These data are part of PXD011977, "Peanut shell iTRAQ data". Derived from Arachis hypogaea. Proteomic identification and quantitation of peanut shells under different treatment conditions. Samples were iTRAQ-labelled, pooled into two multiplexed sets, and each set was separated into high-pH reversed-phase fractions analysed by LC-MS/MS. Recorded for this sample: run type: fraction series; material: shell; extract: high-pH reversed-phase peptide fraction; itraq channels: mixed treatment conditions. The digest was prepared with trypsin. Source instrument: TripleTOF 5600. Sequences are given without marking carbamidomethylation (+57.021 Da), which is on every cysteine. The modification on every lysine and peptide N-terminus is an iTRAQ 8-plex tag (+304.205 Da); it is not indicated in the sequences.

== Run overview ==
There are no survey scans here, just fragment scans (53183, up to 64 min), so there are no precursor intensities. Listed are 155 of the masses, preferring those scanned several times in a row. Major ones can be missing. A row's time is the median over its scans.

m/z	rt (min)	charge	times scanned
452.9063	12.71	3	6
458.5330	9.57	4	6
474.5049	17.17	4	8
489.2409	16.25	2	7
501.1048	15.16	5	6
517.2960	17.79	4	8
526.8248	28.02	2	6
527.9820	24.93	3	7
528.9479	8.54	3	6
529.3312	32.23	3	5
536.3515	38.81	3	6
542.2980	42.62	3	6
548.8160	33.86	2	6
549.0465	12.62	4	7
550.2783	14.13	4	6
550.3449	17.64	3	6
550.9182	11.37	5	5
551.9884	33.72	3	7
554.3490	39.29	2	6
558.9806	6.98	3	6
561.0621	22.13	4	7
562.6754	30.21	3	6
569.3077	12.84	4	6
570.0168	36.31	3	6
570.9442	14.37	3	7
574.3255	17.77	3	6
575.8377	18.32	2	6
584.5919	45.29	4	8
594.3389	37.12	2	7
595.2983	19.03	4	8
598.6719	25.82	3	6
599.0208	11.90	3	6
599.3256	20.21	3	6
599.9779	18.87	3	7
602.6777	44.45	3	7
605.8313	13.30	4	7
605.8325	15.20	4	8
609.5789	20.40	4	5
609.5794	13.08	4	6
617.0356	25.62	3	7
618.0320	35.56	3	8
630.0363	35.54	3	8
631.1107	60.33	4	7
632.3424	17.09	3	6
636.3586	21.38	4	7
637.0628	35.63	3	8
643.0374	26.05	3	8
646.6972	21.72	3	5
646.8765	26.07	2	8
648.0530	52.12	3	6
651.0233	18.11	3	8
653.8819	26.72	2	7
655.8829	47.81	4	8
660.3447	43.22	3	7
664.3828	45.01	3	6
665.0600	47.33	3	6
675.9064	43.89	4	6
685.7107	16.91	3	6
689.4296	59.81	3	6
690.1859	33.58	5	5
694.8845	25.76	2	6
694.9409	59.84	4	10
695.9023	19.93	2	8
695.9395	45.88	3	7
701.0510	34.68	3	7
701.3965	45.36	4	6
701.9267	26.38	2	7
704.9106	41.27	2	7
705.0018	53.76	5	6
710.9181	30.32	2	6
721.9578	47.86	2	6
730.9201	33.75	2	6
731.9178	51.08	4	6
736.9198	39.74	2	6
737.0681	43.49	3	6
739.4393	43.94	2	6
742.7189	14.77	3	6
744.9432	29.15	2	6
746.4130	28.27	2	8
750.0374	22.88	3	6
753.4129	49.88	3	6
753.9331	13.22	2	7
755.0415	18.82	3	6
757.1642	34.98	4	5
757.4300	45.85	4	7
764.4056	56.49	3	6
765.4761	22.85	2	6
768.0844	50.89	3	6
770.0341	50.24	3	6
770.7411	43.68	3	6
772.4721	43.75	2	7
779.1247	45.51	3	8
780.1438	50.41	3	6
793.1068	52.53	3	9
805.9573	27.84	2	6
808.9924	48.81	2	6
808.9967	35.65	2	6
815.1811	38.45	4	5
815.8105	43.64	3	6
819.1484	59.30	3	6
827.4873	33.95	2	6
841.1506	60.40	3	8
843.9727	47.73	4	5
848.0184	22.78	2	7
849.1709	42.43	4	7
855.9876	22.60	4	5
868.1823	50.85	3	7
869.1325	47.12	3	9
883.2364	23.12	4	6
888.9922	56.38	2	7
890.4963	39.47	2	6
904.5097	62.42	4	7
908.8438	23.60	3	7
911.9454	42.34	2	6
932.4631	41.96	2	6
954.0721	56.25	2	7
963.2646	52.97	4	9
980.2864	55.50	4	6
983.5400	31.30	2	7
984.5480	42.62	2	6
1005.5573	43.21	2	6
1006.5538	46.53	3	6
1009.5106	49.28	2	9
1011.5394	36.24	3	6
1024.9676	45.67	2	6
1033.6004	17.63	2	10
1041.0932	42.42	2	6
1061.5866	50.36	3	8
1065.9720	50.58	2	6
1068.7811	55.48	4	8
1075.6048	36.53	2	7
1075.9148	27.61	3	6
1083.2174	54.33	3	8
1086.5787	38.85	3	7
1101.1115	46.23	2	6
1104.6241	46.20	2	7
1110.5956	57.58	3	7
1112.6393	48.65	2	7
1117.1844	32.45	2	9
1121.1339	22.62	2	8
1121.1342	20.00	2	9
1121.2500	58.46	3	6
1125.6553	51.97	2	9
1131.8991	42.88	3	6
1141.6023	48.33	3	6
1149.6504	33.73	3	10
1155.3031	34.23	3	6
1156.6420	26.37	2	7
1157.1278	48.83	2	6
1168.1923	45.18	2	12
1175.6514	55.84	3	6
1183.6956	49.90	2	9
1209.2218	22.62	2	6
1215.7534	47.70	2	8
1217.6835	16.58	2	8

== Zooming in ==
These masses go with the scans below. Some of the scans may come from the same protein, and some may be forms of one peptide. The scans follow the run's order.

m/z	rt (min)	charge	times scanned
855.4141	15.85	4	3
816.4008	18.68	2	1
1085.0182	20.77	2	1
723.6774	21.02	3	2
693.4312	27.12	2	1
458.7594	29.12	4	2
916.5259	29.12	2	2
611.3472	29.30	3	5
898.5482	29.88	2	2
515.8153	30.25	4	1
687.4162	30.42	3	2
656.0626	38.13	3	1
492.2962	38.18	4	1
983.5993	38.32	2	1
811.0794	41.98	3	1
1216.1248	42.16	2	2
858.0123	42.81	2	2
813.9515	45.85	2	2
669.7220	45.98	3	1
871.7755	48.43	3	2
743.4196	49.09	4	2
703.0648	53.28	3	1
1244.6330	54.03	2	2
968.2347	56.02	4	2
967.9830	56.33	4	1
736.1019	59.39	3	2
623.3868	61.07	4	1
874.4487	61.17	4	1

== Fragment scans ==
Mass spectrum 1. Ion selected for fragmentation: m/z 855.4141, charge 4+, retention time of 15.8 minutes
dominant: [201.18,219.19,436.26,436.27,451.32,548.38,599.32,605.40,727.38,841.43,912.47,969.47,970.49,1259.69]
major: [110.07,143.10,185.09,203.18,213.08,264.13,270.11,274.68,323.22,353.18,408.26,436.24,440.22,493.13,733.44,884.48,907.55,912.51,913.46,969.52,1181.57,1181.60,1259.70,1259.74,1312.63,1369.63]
Putative peptide: MYQGGAGPDMGAGAM[+15.9949]DDDVPPSASSGAGPK, probability 0.75; alternatively MYQGGAGPDM[+15.9949]GAGAMDDDVPPSASSGAGPK, probability 0.10
The doubt is over which residue is modified.
Protein: Heat shock cognate 70 kDa protein (Ahy_A04g017192, A0A445DA84)
Peak identities (top candidate): y2(2+) 274.68 | internal-PPSA 353.18 | a1 408.26 | b1 436.26 | y1 451.32 | internal-M[+15.9949]DDD 493.13 | y2 548.38 | b2 599.32 | y3 605.40 | b3 727.38 | y5 733.44 | b5 841.43 | b7 969.47 | b9 1181.57 | y11 1259.69 | b11 1369.63

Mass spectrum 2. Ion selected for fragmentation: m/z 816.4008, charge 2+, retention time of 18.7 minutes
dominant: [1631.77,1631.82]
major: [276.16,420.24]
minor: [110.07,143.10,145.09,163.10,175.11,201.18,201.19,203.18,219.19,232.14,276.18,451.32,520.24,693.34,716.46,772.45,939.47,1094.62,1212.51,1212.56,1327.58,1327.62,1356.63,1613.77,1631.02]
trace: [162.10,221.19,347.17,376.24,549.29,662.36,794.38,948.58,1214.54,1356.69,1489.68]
Putative peptide: DSADFWTNDTR, probability 0.90
Protein: Lipoxygenase (Ahy_A09g046047, A0A445BNU6)
Peak identities: y2 276.16 | b1 420.24 | b4 693.34 | y10 1212.51

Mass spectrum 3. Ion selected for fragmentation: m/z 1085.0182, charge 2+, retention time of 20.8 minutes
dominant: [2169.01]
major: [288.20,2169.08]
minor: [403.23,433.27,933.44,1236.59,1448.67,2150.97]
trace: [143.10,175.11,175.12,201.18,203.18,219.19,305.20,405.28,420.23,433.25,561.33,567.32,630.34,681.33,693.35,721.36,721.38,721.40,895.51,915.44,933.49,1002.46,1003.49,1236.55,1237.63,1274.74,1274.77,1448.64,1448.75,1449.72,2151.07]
Putative peptide: QQCPDAYSYAYDDLR, probability 0.99
Protein: Thaumatin-like protein (Ahy_A02g005535, A0A445E7E4)
Peak identities: y1 175.12 | y2 288.20 | y3 403.23 | a1 405.28 | b1 433.27 | b2 561.33 | b3 721.36 | b5-H2O 915.44 | b5 933.44 | y8 1002.46 | y10 1236.55 | y12 1448.64

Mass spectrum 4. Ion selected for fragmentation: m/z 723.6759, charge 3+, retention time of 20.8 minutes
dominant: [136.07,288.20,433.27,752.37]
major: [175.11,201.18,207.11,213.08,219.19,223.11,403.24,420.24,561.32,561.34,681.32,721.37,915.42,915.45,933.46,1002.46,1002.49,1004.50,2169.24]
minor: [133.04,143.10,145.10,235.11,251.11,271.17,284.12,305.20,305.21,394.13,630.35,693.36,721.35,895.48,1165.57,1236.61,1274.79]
Same neutral mass as scan 3, at another charge and at about the same time. The peaks in common include that scan's b1, b2, b3, b5, y2, y3 and y8.
Putative peptide: QQCPDAYSYAYDDLR, probability 0.99
Protein: Thaumatin-like protein (Ahy_A02g005535, A0A445E7E4)
Peak identities: y2-NH3 271.17 | y2 288.20 | internal-YDD 394.13 | y3 403.24 | b1 433.27 | b2 561.34 | y5 681.32 | a3 693.36 | b3 721.37 | y6 752.37 | y7 915.42 | b5-H2O 915.45 | b5 933.46 | y8 1002.46 | b6 1004.50

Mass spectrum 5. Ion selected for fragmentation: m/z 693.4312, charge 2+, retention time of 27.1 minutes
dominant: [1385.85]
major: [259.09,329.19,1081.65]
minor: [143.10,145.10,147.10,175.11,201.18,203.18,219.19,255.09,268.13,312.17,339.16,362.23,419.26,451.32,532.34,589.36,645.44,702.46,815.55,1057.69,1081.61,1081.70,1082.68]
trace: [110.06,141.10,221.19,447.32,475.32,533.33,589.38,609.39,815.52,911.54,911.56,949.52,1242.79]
Putative peptide: GLNLIIEPGR, probability 0.99
Protein: diaminopimelate decarboxylase (Ahy_B10g105507, A0A444X8L1)
Peak identities: y3-NH3 312.17 | y3 329.19 | b1 362.23 | a2 447.32 | b2 475.32 | b3 589.36 | b4 702.46 | b5 815.52 | y8 911.54

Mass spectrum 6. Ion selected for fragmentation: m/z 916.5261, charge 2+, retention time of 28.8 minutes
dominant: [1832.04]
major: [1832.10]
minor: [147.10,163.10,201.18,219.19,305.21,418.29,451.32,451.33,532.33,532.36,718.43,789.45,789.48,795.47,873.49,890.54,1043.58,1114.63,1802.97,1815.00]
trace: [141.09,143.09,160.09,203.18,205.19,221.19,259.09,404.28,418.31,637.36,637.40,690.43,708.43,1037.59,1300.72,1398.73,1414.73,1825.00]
Putative peptide: LNWATFSAGEK, probability 0.99
Protein: RRM domain-containing protein (Ahy_B04g069425, A0A444ZCM0)
Peak identities: y1 451.32 | b2 532.33 | a3 690.43 | y4 708.43 | b3 718.43 | b4 789.45 | y5 795.47 | b5-NH3 873.49 | b6 1037.59 | y7 1043.58 | y8 1114.63 | y9 1300.72 | y10 1414.73

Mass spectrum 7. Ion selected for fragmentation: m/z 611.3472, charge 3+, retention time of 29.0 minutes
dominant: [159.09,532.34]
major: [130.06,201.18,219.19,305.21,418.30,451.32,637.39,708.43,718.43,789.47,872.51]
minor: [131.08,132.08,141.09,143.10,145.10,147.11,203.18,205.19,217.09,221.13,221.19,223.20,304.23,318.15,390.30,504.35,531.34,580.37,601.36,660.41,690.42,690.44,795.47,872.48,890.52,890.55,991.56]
Same neutral mass as scan 6, at another charge and at about the same time. The peaks in common include that scan's b2, b3, y1, y4 and y5.
Putative peptide: LNWATFSAGEK, probability 0.99
Protein: RRM domain-containing protein (Ahy_B04g069425, A0A444ZCM0)
Peak identities: a1 390.30 | b1 418.30 | y1 451.32 | a2 504.35 | b2 532.34 | y2 580.37 | y3 637.39 | a3 690.42 | y4 708.43 | b3 718.43 | b4 789.47 | y5 795.47 | b5-H2O 872.48 | b5 890.52

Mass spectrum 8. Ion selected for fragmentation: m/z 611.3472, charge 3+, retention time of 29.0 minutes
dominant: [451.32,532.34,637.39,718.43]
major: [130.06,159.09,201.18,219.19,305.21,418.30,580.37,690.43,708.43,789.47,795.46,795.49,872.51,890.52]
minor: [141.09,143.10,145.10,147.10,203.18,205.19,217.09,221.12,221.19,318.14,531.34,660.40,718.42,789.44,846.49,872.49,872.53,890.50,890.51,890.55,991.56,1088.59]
The same precursor as scan 7 and at about the same time. The peaks in common include scan 7's b3, b4, b5, y1, y2, y3, y4 and y5.
Putative peptide: LNWATFSAGEK, probability 0.99
Protein: RRM domain-containing protein (Ahy_B04g069425, A0A444ZCM0)
Peak identities: b1 418.30 | y1 451.32 | b2 532.34 | y2 580.37 | y3 637.39 | a3 690.43 | y4 708.43 | b3 718.42 | b4 789.47 | y5 795.46 | b5-H2O 872.49 | b5 890.51

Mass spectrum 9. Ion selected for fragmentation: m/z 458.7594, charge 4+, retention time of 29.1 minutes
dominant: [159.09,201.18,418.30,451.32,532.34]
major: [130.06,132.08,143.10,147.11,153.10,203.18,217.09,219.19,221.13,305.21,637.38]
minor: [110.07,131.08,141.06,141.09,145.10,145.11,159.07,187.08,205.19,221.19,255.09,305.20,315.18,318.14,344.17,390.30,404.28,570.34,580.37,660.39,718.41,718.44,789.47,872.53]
Same neutral mass as scan 7, at another charge and at about the same time. Recurring here: that scan's b1, b2, b4, y1, y2 and y3.
Putative peptide: LNWATFSAGEK, probability 0.99
Protein: RRM domain-containing protein (Ahy_B04g069425, A0A444ZCM0)
Peak identities: tag ion 305.21 | a1 390.30 | b1 418.30 | y1 451.32 | b2 532.34 | y2 580.37 | y3 637.38 | b3 718.41 | b4 789.47

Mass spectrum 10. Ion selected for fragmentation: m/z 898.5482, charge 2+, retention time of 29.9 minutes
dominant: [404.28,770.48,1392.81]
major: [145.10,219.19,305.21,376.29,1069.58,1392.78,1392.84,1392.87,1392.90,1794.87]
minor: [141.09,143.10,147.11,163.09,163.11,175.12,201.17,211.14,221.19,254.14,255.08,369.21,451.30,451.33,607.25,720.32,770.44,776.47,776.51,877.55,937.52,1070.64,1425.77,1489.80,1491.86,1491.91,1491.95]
Putative peptide: VPIIPSDGPISQIR, probability 0.55; alternatively other, probability 0.45
Protein: Pyrrolidone-carboxylate peptidase (Ahy_A09g044986, A0A445BLC1), if the peptide is right
Peak identities: y1 175.12 | tag ion 305.21 | a1 376.29 | b1 404.28 | y7 770.44 | y10 1069.58 | y13 1392.78 | b12-NH3 1491.86

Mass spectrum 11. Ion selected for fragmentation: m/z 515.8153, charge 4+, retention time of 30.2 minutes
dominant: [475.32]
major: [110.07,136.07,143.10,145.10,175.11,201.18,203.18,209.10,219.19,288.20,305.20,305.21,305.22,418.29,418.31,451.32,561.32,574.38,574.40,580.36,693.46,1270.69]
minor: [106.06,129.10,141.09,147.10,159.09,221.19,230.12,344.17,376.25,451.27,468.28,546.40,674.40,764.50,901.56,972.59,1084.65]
Putative peptide: LGVTQATIAHALEK, probability 0.65; alternatively LGITQGTIAHALEK, probability 0.30
The evidence is split between these peptides.
Protein: Sucrose synthase (Ahy_B05g075716, A0A444Z1T8), if the peptide is right
Peak identities (top candidate): b1 418.29 | y5(2+) 451.27 | y1 451.32 | b2 475.32 | a3 546.40 | b3 574.38 | y2 580.36 | y3 693.46 | y6 972.59

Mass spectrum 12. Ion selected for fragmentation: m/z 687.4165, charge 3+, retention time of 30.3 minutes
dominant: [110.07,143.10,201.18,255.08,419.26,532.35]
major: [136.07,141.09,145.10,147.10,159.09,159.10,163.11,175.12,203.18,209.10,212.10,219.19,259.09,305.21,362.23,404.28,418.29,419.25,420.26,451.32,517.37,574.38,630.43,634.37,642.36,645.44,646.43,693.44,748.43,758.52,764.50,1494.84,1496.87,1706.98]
Putative peptide: LGVTQATIAHALEK, probability 0.55; alternatively other, probability 0.45
Protein: Sucrose synthase (Ahy_B05g075716, A0A444Z1T8), if the peptide is right
Peak identities: tag ion 305.21 | b1 418.29 | y1 451.32 | b3 574.38 | y3 693.44

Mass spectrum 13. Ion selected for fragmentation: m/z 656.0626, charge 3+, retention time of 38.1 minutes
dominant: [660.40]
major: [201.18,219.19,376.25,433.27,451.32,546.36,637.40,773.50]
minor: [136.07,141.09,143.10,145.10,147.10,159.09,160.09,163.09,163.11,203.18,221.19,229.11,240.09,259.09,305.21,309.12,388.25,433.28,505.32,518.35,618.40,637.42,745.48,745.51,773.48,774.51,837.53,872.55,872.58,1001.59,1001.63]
Putative peptide: AGLNIVEQSLWK, probability 0.99
Protein: phosphoenolpyruvate carboxylase (Ahy_A09g041379, A0A445BCL2)
Peak identities: b1 376.25 | b2 433.27 | y1 451.32 | a3 518.35 | b3 546.36 | y2 637.40 | b4 660.40 | a5 745.48 | b5 773.48 | b6 872.55 | b7 1001.59

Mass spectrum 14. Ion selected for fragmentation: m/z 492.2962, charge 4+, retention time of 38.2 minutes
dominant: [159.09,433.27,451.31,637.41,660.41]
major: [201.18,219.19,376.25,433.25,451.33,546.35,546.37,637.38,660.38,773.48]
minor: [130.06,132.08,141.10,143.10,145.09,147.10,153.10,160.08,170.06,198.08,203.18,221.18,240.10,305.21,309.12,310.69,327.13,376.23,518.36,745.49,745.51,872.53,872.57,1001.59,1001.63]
The same neutral mass as scan 13, at another charge and at about the same time. Shared peaks include scan 13's b1, b2, b3, b5, b7, y1 and y2.
Putative peptide: AGLNIVEQSLWK, probability 0.99
Protein: phosphoenolpyruvate carboxylase (Ahy_A09g041379, A0A445BCL2)
Peak identities: y2-NH3(2+) 310.69 | b1 376.25 | b2 433.27 | y1 451.31 | a3 518.36 | b3 546.35 | y2 637.41 | a5 745.49 | b5 773.48 | b7 1001.59

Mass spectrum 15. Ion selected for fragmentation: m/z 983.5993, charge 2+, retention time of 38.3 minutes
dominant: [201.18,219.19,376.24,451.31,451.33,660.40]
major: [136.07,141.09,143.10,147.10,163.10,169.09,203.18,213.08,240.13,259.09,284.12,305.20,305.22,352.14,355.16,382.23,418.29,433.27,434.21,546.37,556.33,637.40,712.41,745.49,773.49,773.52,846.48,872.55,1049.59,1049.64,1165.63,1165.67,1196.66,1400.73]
Same neutral mass as scan 13, in a different charge state and at about the same time. Recurring here: scan 13's b1, b2, b3, b4, b5, b6 and y2.
Putative peptide: AGLNIVEQSLWK, probability 0.99
Protein: phosphoenolpyruvate carboxylase (Ahy_A09g041379, A0A445BCL2)
Peak identities: b1 376.24 | b2 433.27 | b3 546.37 | y2 637.40 | b4 660.40 | a5 745.49 | b5 773.49 | b6 872.55

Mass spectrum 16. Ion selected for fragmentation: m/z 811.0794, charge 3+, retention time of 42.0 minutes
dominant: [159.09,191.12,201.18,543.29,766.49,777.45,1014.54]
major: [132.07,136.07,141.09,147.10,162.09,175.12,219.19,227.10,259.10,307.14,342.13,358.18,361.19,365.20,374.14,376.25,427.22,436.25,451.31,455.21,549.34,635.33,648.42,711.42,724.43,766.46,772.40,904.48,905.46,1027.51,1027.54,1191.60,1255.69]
Putative peptide: AMAGHLEALGYAPEM[+15.9949]QFQF, probability 0.90
Protein: NADH-cytochrome b5 reductase (Ahy_A06g028971, A0A445CS99)
Peak identities: b1 376.25 | b8(2+) 543.29 | b5 772.40 | b7 1014.54 | b10 1255.69

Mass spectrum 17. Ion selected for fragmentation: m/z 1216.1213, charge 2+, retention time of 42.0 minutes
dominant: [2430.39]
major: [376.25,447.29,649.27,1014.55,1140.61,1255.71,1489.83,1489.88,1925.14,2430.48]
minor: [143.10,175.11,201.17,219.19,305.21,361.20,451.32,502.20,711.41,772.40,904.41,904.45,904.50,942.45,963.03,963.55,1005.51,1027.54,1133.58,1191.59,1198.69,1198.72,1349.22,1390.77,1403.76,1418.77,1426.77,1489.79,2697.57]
The same neutral mass as scan 16, in a different charge state and at about the same time. The peaks in common include that scan's b1, b5 and b7.
Putative peptide: AMAGHLEALGYAPEM[+15.9949]QFQF, probability 0.60; alternatively other, probability 0.40
Protein: NADH-cytochrome b5 reductase (Ahy_A06g028971, A0A445CS99), if the peptide is right
Peak identities: b1 376.25 | b5 772.40 | b7 1014.55 | b12 1489.79

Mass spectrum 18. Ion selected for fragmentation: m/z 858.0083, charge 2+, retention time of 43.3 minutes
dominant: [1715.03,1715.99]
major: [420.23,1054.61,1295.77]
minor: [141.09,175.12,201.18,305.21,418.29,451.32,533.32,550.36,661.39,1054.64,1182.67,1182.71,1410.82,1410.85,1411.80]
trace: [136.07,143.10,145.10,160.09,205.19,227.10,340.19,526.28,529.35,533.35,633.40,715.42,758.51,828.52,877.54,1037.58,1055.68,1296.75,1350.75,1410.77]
Putative peptide: DLQPEIWALGLR, probability 0.99
Protein: Glucose/Sorbosone dehydrogenase domain-containing protein (Ahy_A05g022335, A0A445D0E6)
Peak identities: b1 420.23 | y5 529.35 | b2 533.32 | a3 633.40 | b3 661.39 | y6 715.42 | y7 828.52 | y9-NH3 1037.58 | y9 1054.61 | y10 1182.67 | y11 1295.77 | b10-NH3 1410.77

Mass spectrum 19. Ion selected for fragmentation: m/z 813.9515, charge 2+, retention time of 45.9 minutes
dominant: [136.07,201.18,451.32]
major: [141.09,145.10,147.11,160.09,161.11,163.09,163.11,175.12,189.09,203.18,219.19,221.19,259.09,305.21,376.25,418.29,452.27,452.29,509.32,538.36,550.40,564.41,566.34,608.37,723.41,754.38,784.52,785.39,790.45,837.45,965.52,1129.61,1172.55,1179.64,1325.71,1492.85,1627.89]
Putative peptide: not identified

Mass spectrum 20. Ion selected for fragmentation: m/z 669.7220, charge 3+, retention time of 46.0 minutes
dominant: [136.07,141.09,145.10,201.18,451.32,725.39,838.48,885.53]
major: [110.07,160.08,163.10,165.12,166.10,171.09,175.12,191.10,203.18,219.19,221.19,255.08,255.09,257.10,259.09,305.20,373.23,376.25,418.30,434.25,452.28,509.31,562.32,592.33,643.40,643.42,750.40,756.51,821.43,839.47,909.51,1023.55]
Putative peptide: FGTN[+0.9840]LANVELQLVQR, probability 0.98
Protein: Lipoxygenase (Ahy_A09g046047, A0A445BNU6)
Peak identities: y1 175.12 | y7-H2O(2+) 434.25 | b1 452.28 | b2 509.31 | y5 643.40 | b4 725.39 | b5-NH3 821.43 | b5 838.48 | y7 885.53 | b6 909.51 | b7 1023.55

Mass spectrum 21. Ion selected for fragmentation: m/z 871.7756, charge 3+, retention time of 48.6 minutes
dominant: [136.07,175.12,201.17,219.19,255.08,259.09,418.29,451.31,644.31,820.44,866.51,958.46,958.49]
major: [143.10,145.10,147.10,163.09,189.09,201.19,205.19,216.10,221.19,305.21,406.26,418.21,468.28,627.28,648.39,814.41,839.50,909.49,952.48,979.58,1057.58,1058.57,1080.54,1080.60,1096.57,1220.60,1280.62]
Putative peptide: TIEGDMEEALYVSGAVPEQDR, probability 0.99
Protein: Pseudouridine synthase I TruA alpha/beta domain-containing protein (Ahy_B01g055209, A0A445AVI6)
Peak identities: y1 175.12 | internal-SGA 216.10 | b1 406.26 | y3 418.21 | y5-NH3 627.28 | y5 644.31 | b3 648.39 | y7 814.41 | b5 820.44 | y9 958.46 | b7 1080.54 | y11 1220.60 | b9 1280.62

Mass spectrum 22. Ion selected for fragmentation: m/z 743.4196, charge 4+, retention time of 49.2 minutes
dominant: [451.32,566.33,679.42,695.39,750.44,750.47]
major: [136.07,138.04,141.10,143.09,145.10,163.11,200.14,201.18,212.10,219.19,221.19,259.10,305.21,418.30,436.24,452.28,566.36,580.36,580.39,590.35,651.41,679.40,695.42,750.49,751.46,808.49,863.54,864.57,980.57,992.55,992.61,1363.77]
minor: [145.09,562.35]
Putative peptide: none found

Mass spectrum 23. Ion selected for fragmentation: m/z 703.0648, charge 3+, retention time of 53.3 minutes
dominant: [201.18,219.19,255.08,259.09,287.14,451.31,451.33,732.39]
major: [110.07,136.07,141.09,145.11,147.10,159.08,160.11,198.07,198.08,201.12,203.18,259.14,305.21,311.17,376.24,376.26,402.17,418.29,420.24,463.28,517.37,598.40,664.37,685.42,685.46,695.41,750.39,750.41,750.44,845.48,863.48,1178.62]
Putative peptide: ASAESIVSEMLSFK, probability 0.99
Protein: THO complex subunit 5B (Ahy_B06g086015, A0A444YWC1)
Peak identities: b1 376.26 | y1 451.31 | b2 463.28 | y2 598.40 | y3 685.42 | b5-H2O 732.39 | b5 750.39 | b6-H2O 845.48 | b6 863.48 | b9 1178.62

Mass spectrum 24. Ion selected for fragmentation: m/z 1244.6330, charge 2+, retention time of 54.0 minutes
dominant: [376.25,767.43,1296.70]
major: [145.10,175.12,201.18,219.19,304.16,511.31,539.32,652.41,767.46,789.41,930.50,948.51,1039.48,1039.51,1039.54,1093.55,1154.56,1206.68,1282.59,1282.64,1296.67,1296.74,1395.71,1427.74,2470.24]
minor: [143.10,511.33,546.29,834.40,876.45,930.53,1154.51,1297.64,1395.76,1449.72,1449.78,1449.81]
Putative peptide: AYLDYYLQDYSGWLEER, probability 0.99
Protein: Tetraspanin-3 (Ahy_B03g068474, A0A445A9Z5)
Peak identities: y1 175.12 | y2 304.16 | b1 376.25 | a2 511.31 | y4 546.29 | b3 652.41 | b4 767.43 | b5 930.50 | y8 1039.48 | b6 1093.55 | y9 1154.51 | y10 1282.59 | b9 1449.72

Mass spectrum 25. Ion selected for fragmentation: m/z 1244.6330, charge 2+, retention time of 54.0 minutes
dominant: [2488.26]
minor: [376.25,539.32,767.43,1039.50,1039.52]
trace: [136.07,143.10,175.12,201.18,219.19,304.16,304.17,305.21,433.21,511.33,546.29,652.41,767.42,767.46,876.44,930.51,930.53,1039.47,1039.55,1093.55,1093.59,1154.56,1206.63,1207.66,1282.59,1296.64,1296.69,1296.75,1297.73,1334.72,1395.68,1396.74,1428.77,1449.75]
Same precursor as scan 24 and at about the same time. Recurring here: that scan's b3, b4, b6, y1, y2, y4, y8 and y10.
Putative peptide: AYLDYYLQDYSGWLEER, probability 0.99
Protein: Tetraspanin-3 (Ahy_B03g068474, A0A445A9Z5)
Peak identities: y1 175.12 | y2 304.16 | b1 376.25 | a2 511.33 | b2 539.32 | y4 546.29 | b3 652.41 | b4 767.42 | y8 1039.47 | b6 1093.55 | b7 1206.63 | y10 1282.59 | y11 1395.68

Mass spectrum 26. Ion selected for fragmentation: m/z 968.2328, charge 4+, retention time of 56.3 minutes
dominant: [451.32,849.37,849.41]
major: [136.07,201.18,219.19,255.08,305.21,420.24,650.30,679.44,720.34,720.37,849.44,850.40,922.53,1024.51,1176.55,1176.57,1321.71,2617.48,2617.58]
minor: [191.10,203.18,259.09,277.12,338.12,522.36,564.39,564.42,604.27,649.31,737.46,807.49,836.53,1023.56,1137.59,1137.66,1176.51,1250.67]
Putative peptide: DNDAEPTEFEETAAQYLFDLENTN[+0.9840]QDLK, probability 0.85; alternatively other, probability 0.15
Protein: 40S ribosomal protein S7 (Ahy_A04g017107, A0A445DA11)
Peak identities: Y immonium 136.07 | b1 420.24 | y1 451.32 | y2 564.39 | b3 649.31 | y3 679.44 | b4 720.34 | y4 807.49 | b5 849.37 | y5 922.53 | y6 1023.56 | y7 1137.59 | b8 1176.55

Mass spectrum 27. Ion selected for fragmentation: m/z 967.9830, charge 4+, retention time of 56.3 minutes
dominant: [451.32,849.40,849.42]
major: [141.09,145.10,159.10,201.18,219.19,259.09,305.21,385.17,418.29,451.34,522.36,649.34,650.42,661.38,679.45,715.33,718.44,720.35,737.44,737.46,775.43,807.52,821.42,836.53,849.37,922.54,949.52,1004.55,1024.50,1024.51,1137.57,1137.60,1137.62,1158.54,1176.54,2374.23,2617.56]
Compared with scan 26, the neutral mass is about 1.00 Da lighter. Shared peaks include scan 26's b4, b8 and y1.
Putative peptide: DNDAEPTEFEETAAQYLFDLENTNQDLK, probability 0.60; alternatively other, probability 0.40
Protein: 40S ribosomal protein S7 (Ahy_A04g017107, A0A445DA11), if the peptide is right
Peak identities: y1 451.32 | b4 720.35 | b5 849.40 | y6-H2O 1004.55 | b8-H2O 1158.54 | b8 1176.54

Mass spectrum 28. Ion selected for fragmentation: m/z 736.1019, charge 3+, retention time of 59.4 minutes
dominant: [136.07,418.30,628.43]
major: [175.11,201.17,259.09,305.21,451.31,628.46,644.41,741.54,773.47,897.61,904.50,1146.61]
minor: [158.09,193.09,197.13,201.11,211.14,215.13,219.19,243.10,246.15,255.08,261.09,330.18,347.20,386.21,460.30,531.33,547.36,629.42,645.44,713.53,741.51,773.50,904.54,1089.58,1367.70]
Putative peptide: LPLIVGYGNAMELALTAR, probability 0.99
Protein: Delta(3,5)-Delta(2,4)-dienoyl-CoA isomerase (Ahy_B09g099411, A0A444XTN5)
Peak identities: tag ion 305.21 | y3-NH3 330.18 | y3 347.20 | b1 418.30 | y4 460.30 | y5 531.33 | b3 628.43 | y6 644.41 | b4 741.51 | y7 773.47 | b6 897.61 | y8 904.50 | y10 1089.58 | y11 1146.61

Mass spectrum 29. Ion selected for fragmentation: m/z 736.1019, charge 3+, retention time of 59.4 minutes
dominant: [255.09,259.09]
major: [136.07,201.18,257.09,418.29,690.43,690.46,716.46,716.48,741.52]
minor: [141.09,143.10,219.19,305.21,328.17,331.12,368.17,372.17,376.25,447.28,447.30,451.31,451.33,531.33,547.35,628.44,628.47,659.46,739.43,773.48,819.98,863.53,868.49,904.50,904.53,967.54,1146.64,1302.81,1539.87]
Same precursor as scan 28 and at about the same time. Shared peaks include scan 28's b1, b3, b4, y5 and y8.
Putative peptide: LPLIVGYGNAMELALTAR, probability 0.90
Protein: Delta(3,5)-Delta(2,4)-dienoyl-CoA isomerase (Ahy_B09g099411, A0A444XTN5)
Peak identities: b1 418.29 | y5 531.33 | b3 628.44 | b4 741.52 | y8 904.50
Another precursor seems to contribute: AAVLGFVGAPFTLASYVVEGGSSK [z=4] - b5 716.46 | y5 739.43 | b6 863.53 | y7 967.54

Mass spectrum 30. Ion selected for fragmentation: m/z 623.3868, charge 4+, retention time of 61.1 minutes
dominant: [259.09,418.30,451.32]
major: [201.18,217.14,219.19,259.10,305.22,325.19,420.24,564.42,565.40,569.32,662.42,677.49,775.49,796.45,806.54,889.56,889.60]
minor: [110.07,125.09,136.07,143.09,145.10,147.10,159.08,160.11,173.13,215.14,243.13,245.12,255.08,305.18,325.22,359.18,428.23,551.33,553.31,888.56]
Putative peptide: LPFLNPLNMLQVEILK, probability 0.90
Protein: phosphoenolpyruvate carboxylase (Ahy_A09g041379, A0A445BCL2)
Peak identities: tag ion 305.22 | internal-LNP 325.19 | b1 418.30 | y1 451.32 | y2 564.42 | internal-PLNML 569.32 | b3 662.42 | y3 677.49 | b4 775.49 | y4 806.54 | y5-NH3 888.56 | b5 889.56

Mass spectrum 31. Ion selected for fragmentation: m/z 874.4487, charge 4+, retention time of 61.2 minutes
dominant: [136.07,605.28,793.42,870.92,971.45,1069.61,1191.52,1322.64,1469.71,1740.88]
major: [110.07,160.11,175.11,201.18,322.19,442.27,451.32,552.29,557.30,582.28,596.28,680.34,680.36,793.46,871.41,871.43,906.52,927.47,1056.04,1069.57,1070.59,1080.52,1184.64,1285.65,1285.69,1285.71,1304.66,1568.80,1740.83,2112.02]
Putative peptide: HDDSPDHTIFVGDLAADVTDYLLQETFR, probability 0.99
Protein: RRM domain-containing protein (Ahy_B04g069425, A0A444ZCM0)
Peak identities: y2 322.19 | b1 442.27 | b2 557.30 | b8-H2O(2+) 596.28 | b8(2+) 605.28 | y5 680.34 | y6 793.42 | b13(2+) 870.92 | y7 906.52 | b14(2+) 927.47 | b6 971.45 | y8 1069.57 | b8-H2O 1191.52 | y10 1285.65 | b9 1322.64 | b10 1469.71 | b11 1568.80 | b13 1740.83

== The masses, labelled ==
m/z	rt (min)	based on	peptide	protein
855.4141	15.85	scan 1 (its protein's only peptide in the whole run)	MYQGGAGPDMGAGAM[+15.9949]DDDVPPSASSGAGPK (site uncertain)	Heat shock cognate 70 kDa protein (A0A445DA84) (rests on one peptide)
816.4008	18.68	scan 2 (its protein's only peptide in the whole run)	DSADFWTNDTR	Lipoxygenase (A0A445BNU6) (rests on one peptide)
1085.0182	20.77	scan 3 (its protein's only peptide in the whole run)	QQCPDAYSYAYDDLR	Thaumatin-like protein (A0A445E7E4) (rests on one peptide)
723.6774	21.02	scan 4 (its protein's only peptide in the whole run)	QQCPDAYSYAYDDLR	Thaumatin-like protein (A0A445E7E4) (rests on one peptide)
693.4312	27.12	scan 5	GLNLIIEPGR	diaminopimelate decarboxylase (A0A444X8L1)
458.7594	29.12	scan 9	LNWATFSAGEK	RRM domain-containing protein (A0A444ZCM0)
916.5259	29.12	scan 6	LNWATFSAGEK	RRM domain-containing protein (A0A444ZCM0)
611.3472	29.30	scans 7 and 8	LNWATFSAGEK	RRM domain-containing protein (A0A444ZCM0)
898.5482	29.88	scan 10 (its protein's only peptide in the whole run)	VPIIPSDGPISQIR (uncertain)	Pyrrolidone-carboxylate peptidase (A0A445BLC1), if the peptide is right (rests on one peptide)
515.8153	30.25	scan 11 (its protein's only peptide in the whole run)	LGVTQATIAHALEK (uncertain)	Sucrose synthase (A0A444Z1T8), if the peptide is right (rests on one peptide)
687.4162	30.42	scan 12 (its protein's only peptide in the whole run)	LGVTQATIAHALEK (uncertain)	Sucrose synthase (A0A444Z1T8), if the peptide is right (rests on one peptide)
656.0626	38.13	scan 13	AGLNIVEQSLWK	phosphoenolpyruvate carboxylase (A0A445BCL2)
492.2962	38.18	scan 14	AGLNIVEQSLWK	phosphoenolpyruvate carboxylase (A0A445BCL2)
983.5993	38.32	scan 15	AGLNIVEQSLWK	phosphoenolpyruvate carboxylase (A0A445BCL2)
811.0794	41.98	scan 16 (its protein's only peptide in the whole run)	AMAGHLEALGYAPEM[+15.9949]QFQF	NADH-cytochrome b5 reductase (A0A445CS99) (rests on one peptide)
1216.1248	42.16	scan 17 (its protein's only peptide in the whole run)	AMAGHLEALGYAPEM[+15.9949]QFQF (uncertain)	NADH-cytochrome b5 reductase (A0A445CS99), if the peptide is right (rests on one peptide)
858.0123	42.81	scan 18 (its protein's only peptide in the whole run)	DLQPEIWALGLR	Glucose/Sorbosone dehydrogenase domain-containing protein (A0A445D0E6) (rests on one peptide)
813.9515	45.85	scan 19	unassigned	-
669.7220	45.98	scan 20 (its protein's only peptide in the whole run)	FGTN[+0.9840]LANVELQLVQR	Lipoxygenase (A0A445BNU6) (rests on one peptide)
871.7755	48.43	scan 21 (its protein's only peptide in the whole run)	TIEGDMEEALYVSGAVPEQDR	Pseudouridine synthase I TruA alpha/beta domain-containing protein (A0A445AVI6) (rests on one peptide)
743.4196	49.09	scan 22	unassigned	-
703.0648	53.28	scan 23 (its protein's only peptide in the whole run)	ASAESIVSEMLSFK	THO complex subunit 5B (A0A444YWC1) (rests on one peptide)
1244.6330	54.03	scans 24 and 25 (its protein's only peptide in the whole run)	AYLDYYLQDYSGWLEER	Tetraspanin-3 (A0A445A9Z5) (rests on one peptide)
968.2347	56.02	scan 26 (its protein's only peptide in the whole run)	DNDAEPTEFEETAAQYLFDLENTN[+0.9840]QDLK	40S ribosomal protein S7 (A0A445DA11) (rests on one peptide)
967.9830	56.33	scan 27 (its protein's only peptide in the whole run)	DNDAEPTEFEETAAQYLFDLENTNQDLK (uncertain)	40S ribosomal protein S7 (A0A445DA11), if the peptide is right (rests on one peptide)
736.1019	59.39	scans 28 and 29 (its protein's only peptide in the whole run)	LPLIVGYGNAMELALTAR	Delta(3,5)-Delta(2,4)-dienoyl-CoA isomerase (A0A444XTN5) (rests on one peptide)
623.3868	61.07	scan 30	LPFLNPLNMLQVEILK	phosphoenolpyruvate carboxylase (A0A445BCL2)
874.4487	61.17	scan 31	HDDSPDHTIFVGDLAADVTDYLLQETFR	RRM domain-containing protein (A0A444ZCM0)

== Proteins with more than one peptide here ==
- Scans 2 and 20: 2 peptides of Lipoxygenase (Ahy_A09g046047, A0A445BNU6). These scans cover residues 784-794 and 802-816 of its 855 residues.
- Scans 6, 7, 8, 9 and 31: 2 peptides of RRM domain-containing protein (Ahy_B04g069425, A0A444ZCM0). These scans cover residues 148-158 and 160-187 of its 437 residues.
- Scans 13, 14, 15 and 30: 2 peptides of phosphoenolpyruvate carboxylase (Ahy_A09g041379, A0A445BCL2). These scans cover residues 281-292 and 1051-1066 of its 1096 residues.